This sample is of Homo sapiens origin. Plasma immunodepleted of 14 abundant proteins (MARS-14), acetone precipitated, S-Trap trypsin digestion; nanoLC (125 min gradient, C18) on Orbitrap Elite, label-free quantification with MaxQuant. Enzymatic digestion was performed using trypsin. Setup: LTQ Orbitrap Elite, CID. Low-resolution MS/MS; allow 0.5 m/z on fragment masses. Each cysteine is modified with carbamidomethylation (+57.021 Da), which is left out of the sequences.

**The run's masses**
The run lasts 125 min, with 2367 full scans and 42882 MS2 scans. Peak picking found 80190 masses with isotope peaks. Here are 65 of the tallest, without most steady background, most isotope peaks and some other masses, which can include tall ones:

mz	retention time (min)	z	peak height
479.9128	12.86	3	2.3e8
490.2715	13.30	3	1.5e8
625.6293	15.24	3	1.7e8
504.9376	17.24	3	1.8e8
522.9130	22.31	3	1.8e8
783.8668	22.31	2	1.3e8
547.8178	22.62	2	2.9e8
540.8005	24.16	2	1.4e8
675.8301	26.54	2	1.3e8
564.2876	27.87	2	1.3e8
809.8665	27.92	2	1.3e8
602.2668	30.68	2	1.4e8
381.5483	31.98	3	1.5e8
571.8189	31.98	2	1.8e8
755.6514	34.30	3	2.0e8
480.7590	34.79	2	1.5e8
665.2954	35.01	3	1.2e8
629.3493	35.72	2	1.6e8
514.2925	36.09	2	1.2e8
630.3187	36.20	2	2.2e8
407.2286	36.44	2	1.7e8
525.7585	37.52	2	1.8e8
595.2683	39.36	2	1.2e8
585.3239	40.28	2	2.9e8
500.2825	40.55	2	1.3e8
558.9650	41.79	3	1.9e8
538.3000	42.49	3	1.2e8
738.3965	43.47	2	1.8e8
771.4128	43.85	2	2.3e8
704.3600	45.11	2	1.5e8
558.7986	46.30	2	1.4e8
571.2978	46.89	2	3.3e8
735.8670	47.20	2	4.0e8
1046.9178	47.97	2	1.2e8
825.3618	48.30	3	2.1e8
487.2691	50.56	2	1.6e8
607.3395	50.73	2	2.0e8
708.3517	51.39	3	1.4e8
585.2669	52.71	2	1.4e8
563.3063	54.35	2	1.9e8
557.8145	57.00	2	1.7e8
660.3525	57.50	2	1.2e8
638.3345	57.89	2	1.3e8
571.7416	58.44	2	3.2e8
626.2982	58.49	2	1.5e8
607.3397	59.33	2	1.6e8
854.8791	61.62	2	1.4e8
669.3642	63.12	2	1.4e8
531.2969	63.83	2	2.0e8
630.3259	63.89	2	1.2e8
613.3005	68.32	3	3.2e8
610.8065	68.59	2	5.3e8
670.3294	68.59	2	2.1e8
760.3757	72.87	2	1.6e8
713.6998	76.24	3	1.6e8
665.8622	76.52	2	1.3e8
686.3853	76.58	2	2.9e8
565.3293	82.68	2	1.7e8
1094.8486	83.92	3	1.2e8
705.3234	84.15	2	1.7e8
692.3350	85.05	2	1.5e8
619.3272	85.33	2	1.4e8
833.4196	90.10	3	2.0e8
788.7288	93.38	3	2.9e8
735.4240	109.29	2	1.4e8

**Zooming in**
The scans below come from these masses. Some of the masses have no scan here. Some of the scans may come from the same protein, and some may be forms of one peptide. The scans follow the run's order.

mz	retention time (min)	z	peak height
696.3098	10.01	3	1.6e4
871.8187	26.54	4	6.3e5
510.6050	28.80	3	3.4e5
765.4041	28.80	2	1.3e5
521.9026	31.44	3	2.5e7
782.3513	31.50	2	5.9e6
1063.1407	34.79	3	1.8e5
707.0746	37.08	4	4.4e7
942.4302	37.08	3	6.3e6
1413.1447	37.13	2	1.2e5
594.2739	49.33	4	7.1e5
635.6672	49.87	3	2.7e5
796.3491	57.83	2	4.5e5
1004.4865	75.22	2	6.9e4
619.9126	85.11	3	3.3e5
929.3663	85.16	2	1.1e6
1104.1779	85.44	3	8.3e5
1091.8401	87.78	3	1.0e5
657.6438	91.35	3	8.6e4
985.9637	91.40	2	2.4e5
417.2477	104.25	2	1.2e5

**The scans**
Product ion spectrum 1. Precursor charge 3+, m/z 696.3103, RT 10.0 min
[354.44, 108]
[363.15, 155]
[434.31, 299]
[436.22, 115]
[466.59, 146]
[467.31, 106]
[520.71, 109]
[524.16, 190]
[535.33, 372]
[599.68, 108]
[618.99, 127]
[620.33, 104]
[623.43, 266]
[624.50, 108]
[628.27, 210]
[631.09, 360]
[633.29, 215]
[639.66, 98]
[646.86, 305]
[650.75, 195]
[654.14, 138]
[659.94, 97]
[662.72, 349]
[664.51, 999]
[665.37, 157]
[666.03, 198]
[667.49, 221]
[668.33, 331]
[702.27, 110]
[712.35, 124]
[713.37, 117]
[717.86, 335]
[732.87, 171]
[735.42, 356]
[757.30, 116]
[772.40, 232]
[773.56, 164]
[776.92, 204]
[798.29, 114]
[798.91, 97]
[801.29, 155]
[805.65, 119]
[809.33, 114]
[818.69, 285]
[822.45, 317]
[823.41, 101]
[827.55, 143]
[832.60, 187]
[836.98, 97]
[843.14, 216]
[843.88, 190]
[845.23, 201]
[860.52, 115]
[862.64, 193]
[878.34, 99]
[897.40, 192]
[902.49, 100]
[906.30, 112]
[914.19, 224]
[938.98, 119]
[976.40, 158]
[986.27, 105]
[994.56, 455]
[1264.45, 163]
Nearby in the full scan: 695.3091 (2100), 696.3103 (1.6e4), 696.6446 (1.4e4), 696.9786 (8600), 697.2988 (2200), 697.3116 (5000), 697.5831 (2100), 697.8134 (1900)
Match: CKTTNLNTCGDSAETASTR
Probability: 99%
Peak annotations: 363.15 y_3 | 434.31 y_4 | 467.31 b_8++ | 535.33 y_5 | 628.27 y_12++ | 633.29 b_11++ | 664.51 y_6 | 665.37 y_6 isotope | 712.35 b_13++ | 735.42 y_7 | 776.92 b_14++ | 798.91 y_15++ | 822.45 y_8 | 823.41 y_8 isotope | 827.55 b_15++ | 832.60 b_7 | 897.40 b_17-H2O++ | 994.56 y_10

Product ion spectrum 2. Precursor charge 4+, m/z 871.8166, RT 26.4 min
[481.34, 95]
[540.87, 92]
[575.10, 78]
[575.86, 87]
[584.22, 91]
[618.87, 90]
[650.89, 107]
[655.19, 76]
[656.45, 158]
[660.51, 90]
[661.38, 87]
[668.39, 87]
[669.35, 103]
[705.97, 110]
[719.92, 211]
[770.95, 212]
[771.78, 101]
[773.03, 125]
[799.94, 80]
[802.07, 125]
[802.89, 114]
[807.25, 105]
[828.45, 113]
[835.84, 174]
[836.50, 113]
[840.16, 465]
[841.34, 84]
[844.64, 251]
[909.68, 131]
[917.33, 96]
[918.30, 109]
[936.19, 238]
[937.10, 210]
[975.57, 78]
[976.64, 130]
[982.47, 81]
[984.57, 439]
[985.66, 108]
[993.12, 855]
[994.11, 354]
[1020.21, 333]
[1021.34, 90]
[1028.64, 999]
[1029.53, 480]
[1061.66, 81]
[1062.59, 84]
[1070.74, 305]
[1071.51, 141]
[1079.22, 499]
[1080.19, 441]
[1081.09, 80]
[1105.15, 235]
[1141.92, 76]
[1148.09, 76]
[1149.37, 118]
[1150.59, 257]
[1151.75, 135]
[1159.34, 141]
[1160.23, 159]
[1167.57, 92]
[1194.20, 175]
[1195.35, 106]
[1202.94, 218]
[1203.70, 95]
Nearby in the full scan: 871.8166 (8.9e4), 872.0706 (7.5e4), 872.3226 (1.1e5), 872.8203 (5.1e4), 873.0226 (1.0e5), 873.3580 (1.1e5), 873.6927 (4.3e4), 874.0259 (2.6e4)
Match: CDQHTDCYSCTANTN[Deamidated]DCHWCNDHCVPR
Probability: 55%
Could also be: CDQHTDCYSCTAN[Deamidated]TNDCHWCNDHCVPR 20%; CDQHTDCYSCTANTNDCHWCN[Deamidated]DHCVPR 15%
Peak annotations (first sequence): 540.87 b_8++ | 584.22 b_9++ | 668.39 y_5 | 770.95 y_11++ | 807.25 b_13++ | 828.45 y_12++ | 917.33 b_7 | 993.12 y_15++ | 1028.64 y_16++ | 1070.74 y_25+++ | 1079.22 y_17++ | 1149.37 b_9-H2O | 1159.34 y_18++ | 1167.57 b_9 | 1202.94 y_19++

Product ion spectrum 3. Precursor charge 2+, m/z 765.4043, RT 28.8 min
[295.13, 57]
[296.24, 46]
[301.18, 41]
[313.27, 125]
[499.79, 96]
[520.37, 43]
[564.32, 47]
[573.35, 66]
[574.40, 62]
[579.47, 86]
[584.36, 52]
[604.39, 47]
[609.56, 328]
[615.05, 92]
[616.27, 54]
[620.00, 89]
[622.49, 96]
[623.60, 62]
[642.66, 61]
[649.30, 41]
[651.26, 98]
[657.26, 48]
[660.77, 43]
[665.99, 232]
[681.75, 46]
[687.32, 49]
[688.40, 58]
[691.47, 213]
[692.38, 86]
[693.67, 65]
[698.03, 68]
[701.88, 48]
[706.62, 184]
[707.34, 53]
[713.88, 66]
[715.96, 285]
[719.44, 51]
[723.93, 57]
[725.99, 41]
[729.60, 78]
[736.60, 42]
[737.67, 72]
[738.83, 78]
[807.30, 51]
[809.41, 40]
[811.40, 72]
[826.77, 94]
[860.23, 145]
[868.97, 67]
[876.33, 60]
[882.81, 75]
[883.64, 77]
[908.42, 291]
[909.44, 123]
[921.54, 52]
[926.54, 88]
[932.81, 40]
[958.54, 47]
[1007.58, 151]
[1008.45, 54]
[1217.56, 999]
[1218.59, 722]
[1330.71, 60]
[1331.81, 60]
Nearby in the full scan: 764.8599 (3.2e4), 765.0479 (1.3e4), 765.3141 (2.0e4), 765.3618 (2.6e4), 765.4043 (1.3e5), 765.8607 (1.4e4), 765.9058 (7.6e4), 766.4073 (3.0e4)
Match: AKIPLVTNEECQK
Probability: 99%
Peak annotations: 313.27 b_3 | 564.32 y_4 | 604.39 b_6-H2O | 609.56 y_10++ | 622.49 b_6 | 665.99 y_11++ | 706.62 b_7-NH3 | 807.30 y_6 | 908.42 y_7 | 909.44 y_7 isotope | 1007.58 y_8 | 1008.45 y_8 isotope | 1217.56 y_10 | 1218.59 y_10 isotope | 1330.71 y_11 | 1331.81 y_11 isotope

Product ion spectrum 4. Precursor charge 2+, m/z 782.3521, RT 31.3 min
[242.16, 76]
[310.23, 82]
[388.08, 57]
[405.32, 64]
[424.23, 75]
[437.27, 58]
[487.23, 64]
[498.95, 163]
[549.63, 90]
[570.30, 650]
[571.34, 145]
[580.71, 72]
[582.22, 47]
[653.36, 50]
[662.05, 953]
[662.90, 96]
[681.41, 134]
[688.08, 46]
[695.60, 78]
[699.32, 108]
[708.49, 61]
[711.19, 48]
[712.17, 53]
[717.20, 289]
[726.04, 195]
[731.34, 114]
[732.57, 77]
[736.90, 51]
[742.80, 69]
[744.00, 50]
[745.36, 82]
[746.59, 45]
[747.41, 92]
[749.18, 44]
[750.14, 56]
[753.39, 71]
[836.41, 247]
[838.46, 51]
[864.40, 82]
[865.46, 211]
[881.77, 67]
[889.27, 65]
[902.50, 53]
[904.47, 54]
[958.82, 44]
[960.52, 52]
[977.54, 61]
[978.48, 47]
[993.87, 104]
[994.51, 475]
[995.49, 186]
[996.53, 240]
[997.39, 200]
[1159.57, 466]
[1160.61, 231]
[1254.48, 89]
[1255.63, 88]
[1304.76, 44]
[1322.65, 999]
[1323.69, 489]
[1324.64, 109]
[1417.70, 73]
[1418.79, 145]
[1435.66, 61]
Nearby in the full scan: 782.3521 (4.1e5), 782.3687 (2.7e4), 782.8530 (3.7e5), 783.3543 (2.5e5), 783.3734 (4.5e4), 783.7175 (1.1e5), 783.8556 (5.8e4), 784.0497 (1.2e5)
Match: IQYYCHEPYYK
Probability: 99%
Peak annotations: 242.16 b_2 | 310.23 y_2 | 405.32 b_3 | 498.95 y_7++ | 570.30 y_4 | 571.34 y_4 isotope | 662.05 y_9++ | 681.41 y_5-H2O | 699.32 y_5 | 726.04 y_10++ | 836.41 y_6 | 865.46 b_6 | 977.54 b_7-NH3 | 994.51 b_7 | 995.49 b_7 isotope | 996.53 y_7 | 1159.57 y_8 | 1160.61 y_8 isotope | 1254.48 b_9 | 1255.63 b_9 isotope | 1304.76 y_9-H2O | 1322.65 y_9 | 1323.69 y_9 isotope | 1417.70 b_10

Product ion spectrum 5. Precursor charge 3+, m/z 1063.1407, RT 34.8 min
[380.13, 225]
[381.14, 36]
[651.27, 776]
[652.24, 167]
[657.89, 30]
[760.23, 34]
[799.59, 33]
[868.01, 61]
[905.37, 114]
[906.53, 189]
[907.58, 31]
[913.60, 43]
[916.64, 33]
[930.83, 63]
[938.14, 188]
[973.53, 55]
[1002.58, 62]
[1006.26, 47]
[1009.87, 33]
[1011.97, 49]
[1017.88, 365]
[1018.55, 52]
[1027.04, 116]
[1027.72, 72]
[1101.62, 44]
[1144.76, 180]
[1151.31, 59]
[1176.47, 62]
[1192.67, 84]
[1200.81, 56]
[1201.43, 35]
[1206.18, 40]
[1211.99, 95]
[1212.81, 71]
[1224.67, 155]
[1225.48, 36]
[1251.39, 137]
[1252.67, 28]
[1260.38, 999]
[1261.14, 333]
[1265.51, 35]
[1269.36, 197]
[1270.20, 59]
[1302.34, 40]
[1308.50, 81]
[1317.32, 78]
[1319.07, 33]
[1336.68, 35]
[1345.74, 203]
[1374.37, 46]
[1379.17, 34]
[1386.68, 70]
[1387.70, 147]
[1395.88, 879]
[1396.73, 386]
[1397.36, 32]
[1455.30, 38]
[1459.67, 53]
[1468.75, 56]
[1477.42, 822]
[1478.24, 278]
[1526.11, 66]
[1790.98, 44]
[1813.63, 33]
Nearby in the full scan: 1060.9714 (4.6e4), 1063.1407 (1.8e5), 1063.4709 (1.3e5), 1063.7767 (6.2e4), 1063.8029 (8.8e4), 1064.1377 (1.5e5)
Match: HPYTGPSCSQVVPVCRPNPCQN[Deamidated]GATCSR
Probability: 85%
Peak annotations: 380.13 b_3-H2O | 381.14 b_3-H2O isotope | 651.27 y_6 | 652.24 y_6 isotope | 913.60 b_16++ | 938.14 y_16++ | 1017.88 y_27+++ | 1144.76 y_20++ | 1151.31 y_10 | 1211.99 b_21++ | 1224.67 y_21++ | 1260.38 b_22-H2O++ | 1265.51 y_11 | 1269.36 b_22++ | 1386.68 y_25-H2O++ | 1395.88 y_25++ | 1477.42 y_26++

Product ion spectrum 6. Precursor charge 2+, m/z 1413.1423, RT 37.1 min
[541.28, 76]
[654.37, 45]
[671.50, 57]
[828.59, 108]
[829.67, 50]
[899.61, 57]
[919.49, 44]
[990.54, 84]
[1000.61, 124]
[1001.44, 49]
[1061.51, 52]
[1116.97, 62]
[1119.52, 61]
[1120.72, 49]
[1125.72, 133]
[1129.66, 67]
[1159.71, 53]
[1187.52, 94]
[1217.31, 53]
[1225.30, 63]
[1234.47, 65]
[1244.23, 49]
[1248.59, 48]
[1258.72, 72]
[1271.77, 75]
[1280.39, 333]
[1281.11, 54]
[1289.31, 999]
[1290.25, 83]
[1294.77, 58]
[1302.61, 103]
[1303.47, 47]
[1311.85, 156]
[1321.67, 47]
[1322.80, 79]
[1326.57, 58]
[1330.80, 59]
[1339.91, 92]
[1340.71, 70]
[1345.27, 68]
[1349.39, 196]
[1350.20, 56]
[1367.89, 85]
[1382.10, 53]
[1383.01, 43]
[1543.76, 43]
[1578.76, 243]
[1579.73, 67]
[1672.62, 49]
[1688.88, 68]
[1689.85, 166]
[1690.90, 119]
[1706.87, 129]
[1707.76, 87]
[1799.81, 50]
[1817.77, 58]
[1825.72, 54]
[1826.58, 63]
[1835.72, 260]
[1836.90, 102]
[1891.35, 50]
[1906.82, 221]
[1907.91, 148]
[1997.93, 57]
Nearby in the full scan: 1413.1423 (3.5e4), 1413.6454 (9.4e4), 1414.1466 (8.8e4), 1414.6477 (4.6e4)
Match: FTPTETNKAEQCCEETASSISLHGK
Probability: 99%
Peak annotations: 541.28 y_5 | 654.37 y_6 | 828.59 y_8 | 829.67 y_8 isotope | 899.61 y_9 | 919.49 b_8 | 990.54 b_9 | 1000.61 y_10 | 1001.44 y_10 isotope | 1119.52 b_10 | 1120.72 b_10 isotope | 1125.72 y_20++ | 1129.66 y_11 | 1258.72 y_12 | 1280.39 y_23-H2O++ | 1289.31 y_23++ | 1311.85 b_23++ | 1339.91 y_24++ | 1578.76 y_14 | 1579.73 y_14 isotope | 1688.88 y_15-H2O | 1689.85 y_15-NH3 | 1690.90 y_15-NH3 isotope | 1706.87 y_15 | 1707.76 y_15 isotope | 1817.77 y_16-H2O | 1825.72 b_15 | 1826.58 b_15 isotope | 1835.72 y_16 | 1836.90 y_16 isotope | 1906.82 y_17 | 1907.91 y_17 isotope | 1997.93 b_17

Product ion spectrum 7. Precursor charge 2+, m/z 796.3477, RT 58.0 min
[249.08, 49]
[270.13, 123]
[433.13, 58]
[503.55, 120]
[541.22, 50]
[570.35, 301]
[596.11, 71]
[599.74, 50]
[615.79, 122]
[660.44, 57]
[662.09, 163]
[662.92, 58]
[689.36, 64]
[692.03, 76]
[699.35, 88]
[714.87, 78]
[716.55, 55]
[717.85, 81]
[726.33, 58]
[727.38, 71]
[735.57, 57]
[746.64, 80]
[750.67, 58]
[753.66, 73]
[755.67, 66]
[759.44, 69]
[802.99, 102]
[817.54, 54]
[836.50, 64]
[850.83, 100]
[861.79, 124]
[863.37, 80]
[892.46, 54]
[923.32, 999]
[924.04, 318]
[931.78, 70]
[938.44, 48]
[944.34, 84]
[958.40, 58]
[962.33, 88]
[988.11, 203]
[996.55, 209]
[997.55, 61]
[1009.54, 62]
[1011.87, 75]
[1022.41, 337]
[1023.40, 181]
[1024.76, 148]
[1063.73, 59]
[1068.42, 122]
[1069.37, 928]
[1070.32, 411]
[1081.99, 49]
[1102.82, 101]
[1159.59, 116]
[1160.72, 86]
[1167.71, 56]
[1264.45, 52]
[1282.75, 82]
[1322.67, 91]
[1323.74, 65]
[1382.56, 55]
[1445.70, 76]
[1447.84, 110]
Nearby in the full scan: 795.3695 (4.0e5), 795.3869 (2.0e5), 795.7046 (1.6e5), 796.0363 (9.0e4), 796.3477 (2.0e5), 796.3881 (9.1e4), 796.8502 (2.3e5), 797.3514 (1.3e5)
Relative to scan 4, this peptide measures about 27.99 Da heavier. The peaks in common include that scan's y_4, y_5, y_6, y_7, y_8, y_9 and y_9++. Moved by the same mass: that scan's b_2 to 270.13, b_3 to 433.13, b_7 to 1022.41, b_10 to 1445.70.
Match: [Formyl]-IQYYCHEPYYK
Probability: 75%
Peak annotations: 270.13 b_2 | 433.13 b_3 | 570.35 y_4 | 662.09 y_9++ | 699.35 y_5 | 836.50 y_6 | 996.55 y_7 | 997.55 y_7 isotope | 1022.41 b_7 | 1023.40 b_7 isotope | 1159.59 y_8 | 1160.72 y_8 isotope | 1322.67 y_9 | 1323.74 y_9 isotope | 1445.70 b_10

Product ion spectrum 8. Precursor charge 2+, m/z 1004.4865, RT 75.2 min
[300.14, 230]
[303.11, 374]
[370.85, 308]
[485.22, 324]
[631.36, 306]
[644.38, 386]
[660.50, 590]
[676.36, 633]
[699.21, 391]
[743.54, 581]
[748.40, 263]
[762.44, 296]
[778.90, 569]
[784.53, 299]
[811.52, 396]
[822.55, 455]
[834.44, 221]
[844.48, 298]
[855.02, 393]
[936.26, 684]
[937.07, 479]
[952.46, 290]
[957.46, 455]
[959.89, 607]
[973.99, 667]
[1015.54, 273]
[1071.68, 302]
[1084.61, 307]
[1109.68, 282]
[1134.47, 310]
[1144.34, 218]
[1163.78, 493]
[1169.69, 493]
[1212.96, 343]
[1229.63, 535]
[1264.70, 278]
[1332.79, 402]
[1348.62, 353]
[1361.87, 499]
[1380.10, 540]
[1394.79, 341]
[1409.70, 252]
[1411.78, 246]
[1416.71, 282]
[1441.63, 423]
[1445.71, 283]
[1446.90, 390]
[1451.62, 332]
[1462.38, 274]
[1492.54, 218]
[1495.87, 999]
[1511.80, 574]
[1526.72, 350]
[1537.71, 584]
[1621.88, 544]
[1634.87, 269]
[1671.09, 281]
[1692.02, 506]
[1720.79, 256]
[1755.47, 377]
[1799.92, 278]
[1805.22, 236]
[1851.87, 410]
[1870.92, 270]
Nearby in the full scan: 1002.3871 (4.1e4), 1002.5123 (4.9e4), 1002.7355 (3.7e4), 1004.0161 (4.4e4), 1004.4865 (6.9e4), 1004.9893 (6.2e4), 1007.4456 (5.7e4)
Match: WLGRYYCFQGNQFLR
Probability: 90%
Peak annotations: 300.14 b_2 | 676.36 b_5 | 748.40 y_11++ | 822.55 b_6-NH3 | 844.48 y_7-H2O | 855.02 y_13++ | 1169.69 y_9 | 1332.79 y_10 | 1445.71 b_11 | 1495.87 y_11 | 1634.87 y_12-NH3 | 1720.79 b_13

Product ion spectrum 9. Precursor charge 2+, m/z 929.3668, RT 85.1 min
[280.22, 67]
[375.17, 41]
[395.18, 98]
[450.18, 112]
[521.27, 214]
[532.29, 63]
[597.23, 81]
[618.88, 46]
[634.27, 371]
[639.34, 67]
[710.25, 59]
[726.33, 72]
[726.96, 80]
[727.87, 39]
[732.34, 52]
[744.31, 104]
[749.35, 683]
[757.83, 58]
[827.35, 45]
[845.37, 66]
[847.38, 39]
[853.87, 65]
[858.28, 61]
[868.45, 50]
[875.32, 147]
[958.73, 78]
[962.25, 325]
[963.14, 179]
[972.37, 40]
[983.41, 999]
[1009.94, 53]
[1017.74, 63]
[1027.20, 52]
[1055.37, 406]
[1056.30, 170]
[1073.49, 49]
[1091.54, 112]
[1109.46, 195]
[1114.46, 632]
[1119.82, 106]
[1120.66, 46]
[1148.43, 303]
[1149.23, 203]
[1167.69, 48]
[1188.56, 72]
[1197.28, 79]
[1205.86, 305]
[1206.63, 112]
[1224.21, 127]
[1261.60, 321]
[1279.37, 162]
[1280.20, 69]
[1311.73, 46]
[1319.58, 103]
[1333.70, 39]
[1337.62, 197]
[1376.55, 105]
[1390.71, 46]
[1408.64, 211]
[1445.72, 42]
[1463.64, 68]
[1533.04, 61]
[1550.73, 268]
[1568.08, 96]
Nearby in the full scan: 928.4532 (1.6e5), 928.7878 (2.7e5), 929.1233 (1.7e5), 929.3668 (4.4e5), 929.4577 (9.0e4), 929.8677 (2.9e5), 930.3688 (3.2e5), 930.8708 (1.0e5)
Match: CFSSDFMAYDIACDR
Probability: 99%
Peak annotations: 280.22 a_2 | 395.18 b_3 | 450.18 y_3 | 521.27 y_4 | 597.23 b_5 | 634.27 y_5 | 726.33 b_6-H2O | 744.31 b_6 | 749.35 y_6 | 847.38 a_7 | 858.28 b_7-NH3 | 875.32 b_7 | 983.41 y_8 | 1091.54 b_9-H2O | 1109.46 b_9 | 1114.46 y_9 | 1261.60 y_10 | 1319.58 b_11-H2O | 1337.62 b_11 | 1376.55 y_11 | 1390.71 b_12-H2O | 1408.64 b_12 | 1445.72 y_12-H2O | 1463.64 y_12 | 1550.73 y_13

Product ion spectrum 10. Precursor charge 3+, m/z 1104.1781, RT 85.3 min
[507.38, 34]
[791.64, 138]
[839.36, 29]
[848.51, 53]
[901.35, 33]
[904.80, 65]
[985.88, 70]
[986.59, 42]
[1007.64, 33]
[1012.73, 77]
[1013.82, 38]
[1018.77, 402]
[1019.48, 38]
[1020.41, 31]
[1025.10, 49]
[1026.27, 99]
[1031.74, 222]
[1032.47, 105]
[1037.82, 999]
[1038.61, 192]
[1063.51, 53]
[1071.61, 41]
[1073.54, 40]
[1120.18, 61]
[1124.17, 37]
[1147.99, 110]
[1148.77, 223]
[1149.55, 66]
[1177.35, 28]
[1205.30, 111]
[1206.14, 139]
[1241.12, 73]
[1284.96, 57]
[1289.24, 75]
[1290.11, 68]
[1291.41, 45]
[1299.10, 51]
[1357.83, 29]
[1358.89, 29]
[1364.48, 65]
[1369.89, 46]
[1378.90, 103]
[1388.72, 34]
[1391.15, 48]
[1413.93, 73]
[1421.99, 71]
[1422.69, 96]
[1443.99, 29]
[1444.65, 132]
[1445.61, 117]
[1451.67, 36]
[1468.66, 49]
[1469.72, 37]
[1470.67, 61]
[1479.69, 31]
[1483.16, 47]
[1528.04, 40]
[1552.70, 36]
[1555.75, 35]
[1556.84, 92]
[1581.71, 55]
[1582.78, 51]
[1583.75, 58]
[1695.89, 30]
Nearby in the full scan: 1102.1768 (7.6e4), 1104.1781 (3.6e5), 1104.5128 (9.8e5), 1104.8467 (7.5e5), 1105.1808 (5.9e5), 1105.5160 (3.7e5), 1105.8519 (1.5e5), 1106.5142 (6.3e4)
Match: SLGPNS[Formyl]CSANGPGLYLIHGPNLYCYSDVEK
Probability: 35%
Could also be: [Formyl]-SLGPNSCSANGPGLYLIHGPNLYCYSDVEK 30%; SLGPNSCS[Formyl]ANGPGLYLIHGPNLYCYSDVEK 15%; S[Formyl]LGPNSCSANGPGLYLIHGPNLYCYSDVEK 5%
Peak annotations (first sequence): 791.64 y_13++ | 985.88 y_16++ | 1018.77 y_27+++ | 1031.74 y_28-H2O+++ | 1037.82 y_28+++ | 1063.51 y_8 | 1073.54 b_11 | 1147.99 y_20++ | 1205.30 y_21++ | 1206.14 b_23++ | 1444.65 y_12 | 1445.61 y_12 isotope | 1468.66 b_27++ | 1555.75 y_28++ | 1581.71 y_13

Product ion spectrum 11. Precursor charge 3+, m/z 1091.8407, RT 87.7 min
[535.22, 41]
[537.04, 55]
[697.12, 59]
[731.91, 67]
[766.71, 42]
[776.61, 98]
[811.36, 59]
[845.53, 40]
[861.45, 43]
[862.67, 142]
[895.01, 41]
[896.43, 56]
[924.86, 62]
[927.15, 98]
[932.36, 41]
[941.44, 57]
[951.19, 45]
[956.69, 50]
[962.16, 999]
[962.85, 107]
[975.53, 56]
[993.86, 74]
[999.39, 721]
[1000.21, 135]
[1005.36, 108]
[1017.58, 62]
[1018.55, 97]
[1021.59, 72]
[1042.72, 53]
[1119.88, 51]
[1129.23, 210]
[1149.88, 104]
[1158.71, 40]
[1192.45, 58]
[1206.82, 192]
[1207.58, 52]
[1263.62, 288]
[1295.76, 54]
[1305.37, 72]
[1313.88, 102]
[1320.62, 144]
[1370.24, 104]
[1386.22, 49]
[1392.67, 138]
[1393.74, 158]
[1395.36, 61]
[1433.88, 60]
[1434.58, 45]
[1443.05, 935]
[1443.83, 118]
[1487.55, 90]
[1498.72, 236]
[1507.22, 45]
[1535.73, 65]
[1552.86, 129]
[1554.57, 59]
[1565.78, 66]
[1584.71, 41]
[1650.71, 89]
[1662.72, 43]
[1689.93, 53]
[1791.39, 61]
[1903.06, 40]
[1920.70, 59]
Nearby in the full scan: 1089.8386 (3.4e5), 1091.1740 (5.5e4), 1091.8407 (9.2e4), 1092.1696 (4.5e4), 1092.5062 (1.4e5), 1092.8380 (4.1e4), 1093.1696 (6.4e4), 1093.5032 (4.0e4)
Match: FLEPFDIDDHQQVHCPYDQLQIYAN[Ammonia-loss]GK
Probability: 70%
Peak annotations: 535.22 y_5 | 697.12 y_12++ | 766.71 y_19+++ | 776.61 y_7 | 861.45 b_14++ | 862.67 b_7 | 895.01 y_15++ | 962.16 y_24+++ | 999.39 y_25-H2O+++ or y_9-H2O | 1005.36 y_25+++ | 1017.58 y_9 | 1129.23 b_18++ | 1206.82 y_20++ | 1295.76 y_11 | 1313.88 b_21++ | 1320.62 y_22++ | 1370.24 b_22++ | 1392.67 y_12 | 1433.88 y_24-H2O++ | 1443.05 y_24++ | 1487.55 b_24++ | 1507.22 y_25++ | 1552.86 y_13 | 1584.71 b_13 | 1689.93 y_14

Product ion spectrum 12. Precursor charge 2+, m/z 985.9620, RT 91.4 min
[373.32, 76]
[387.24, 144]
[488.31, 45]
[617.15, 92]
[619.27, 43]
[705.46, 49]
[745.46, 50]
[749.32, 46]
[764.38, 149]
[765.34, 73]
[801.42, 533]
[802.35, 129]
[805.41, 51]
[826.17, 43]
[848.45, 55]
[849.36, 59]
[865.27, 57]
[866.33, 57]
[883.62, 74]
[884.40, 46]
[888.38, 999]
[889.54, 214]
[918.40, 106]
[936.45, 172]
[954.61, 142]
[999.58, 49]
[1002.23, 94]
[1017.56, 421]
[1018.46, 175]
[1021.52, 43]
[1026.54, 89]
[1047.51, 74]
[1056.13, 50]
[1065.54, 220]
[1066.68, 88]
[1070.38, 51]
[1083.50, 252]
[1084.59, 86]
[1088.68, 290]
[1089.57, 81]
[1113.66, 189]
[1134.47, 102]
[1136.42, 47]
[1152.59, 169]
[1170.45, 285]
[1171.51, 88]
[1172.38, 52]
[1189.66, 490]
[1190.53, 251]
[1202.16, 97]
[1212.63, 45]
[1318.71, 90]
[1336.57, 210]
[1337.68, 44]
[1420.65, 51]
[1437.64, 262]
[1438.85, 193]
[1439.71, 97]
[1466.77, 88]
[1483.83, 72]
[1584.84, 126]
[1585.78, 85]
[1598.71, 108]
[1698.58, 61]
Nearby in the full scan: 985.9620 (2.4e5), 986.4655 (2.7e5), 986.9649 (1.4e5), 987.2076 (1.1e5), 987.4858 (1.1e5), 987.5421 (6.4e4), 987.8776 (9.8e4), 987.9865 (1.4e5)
Match: CLLFTFTAESPSEDPTR
Probability: 99%
Peak annotations: 373.32 y_3 | 387.24 b_3 | 488.31 y_4 | 617.15 y_5 or b_5-H2O | 764.38 b_6-H2O | 765.34 b_6-H2O isotope | 801.42 y_7 | 802.35 y_7 isotope | 849.36 y_15++ | 865.27 b_7-H2O | 883.62 b_7 | 888.38 y_8 | 889.54 y_8 isotope | 936.45 b_8-H2O | 954.61 b_8 | 999.58 y_9-H2O | 1017.56 y_9 | 1018.46 y_9 isotope | 1065.54 b_9-H2O | 1066.68 b_9-H2O isotope | 1070.38 y_10-H2O | 1083.50 b_9 | 1084.59 b_9 isotope | 1088.68 y_10 | 1089.57 y_10 isotope | 1152.59 b_10-H2O | 1170.45 b_10 | 1171.51 b_10 isotope | 1189.66 y_11 | 1190.53 y_11 isotope | 1318.71 y_12-H2O | 1336.57 y_12 | 1337.68 y_12 isotope | 1420.65 y_13-NH3 | 1437.64 y_13 | 1483.83 b_13 | 1584.84 y_14 | 1585.78 y_14 isotope | 1598.71 b_14

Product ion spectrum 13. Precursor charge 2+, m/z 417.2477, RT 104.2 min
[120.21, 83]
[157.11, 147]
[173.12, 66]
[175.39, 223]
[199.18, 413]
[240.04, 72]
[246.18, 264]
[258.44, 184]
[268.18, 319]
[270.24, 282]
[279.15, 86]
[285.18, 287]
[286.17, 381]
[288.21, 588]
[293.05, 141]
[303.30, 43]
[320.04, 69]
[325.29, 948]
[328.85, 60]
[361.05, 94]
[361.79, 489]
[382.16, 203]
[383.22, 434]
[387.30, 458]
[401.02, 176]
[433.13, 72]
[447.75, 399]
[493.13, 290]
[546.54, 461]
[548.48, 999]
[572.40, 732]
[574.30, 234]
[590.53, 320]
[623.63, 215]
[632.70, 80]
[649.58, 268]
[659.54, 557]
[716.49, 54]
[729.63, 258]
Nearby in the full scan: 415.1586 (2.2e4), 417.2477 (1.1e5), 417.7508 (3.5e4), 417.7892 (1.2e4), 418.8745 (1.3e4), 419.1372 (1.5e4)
Match: DVAFLLR
Probability: 30%
Could also be: DGLFLLR 25%
Peak annotations (first sequence): 120.21 imm. F | 157.11 y_1-H2O | 175.39 y_1 | 258.44 a_3 | 268.18 b_3-H2O | 270.24 y_2-H2O | 286.17 b_3 | 288.21 y_2 | 433.13 b_4 | 546.54 b_5 | 548.48 y_4 | 659.54 b_6

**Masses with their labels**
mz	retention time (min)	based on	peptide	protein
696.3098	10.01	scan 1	CKTTNLNTCGDSAETASTR	VNN1
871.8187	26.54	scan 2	CDQHTDCYSCTANTN[Deamidated]DCHWCNDHCVPR (site uncertain)	ATRN
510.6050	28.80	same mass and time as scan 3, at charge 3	AKIPLVTNEECQK	F11
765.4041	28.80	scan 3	AKIPLVTNEECQK	F11
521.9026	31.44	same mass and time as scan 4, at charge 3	IQYYCHEPYYK	C1R
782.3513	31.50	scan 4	IQYYCHEPYYK	C1R
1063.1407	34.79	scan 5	HPYTGPSCSQVVPVCRPNPCQN[Deamidated]GATCSR	HABP2
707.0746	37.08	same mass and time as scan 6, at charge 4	FTPTETNKAEQCCEETASSISLHGK	C9
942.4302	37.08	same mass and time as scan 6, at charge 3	FTPTETNKAEQCCEETASSISLHGK	C9
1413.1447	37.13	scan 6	FTPTETNKAEQCCEETASSISLHGK	C9
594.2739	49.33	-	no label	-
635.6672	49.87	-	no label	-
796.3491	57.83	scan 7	[Formyl]-IQYYCHEPYYK (uncertain)	C1R, if the peptide is right
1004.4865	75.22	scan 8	WLGRYYCFQGNQFLR	HPX
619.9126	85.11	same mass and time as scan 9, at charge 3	CFSSDFMAYDIACDR	ATRN
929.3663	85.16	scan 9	CFSSDFMAYDIACDR	ATRN
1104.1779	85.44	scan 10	SLGPNS[Formyl]CSANGPGLYLIHGPNLYCYSDVEK (site uncertain)	HPX
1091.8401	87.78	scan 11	FLEPFDIDDHQQVHCPYDQLQIYAN[Ammonia-loss]GK (uncertain)	C1R, if the peptide is right
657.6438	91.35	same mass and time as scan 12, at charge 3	CLLFTFTAESPSEDPTR	F11
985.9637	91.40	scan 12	CLLFTFTAESPSEDPTR	F11
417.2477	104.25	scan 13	DVAFLLR (only a guess)	-

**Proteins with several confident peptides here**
- Scans 2 and 9: 2 peptides of Attractin (ATRN, O75882). These scans cover residues 585-599 and 704-730 of its 1429 residues.
- Scans 3 and 12: 2 peptides of Coagulation factor XI (F11, P03951). These scans cover residues 56-72 and 535-547 of its 625 residues.
- Scans 8 and 10: 2 peptides of Hemopexin (HPX, P02790). These scans cover residues 194-208 and 412-441 of its 462 residues.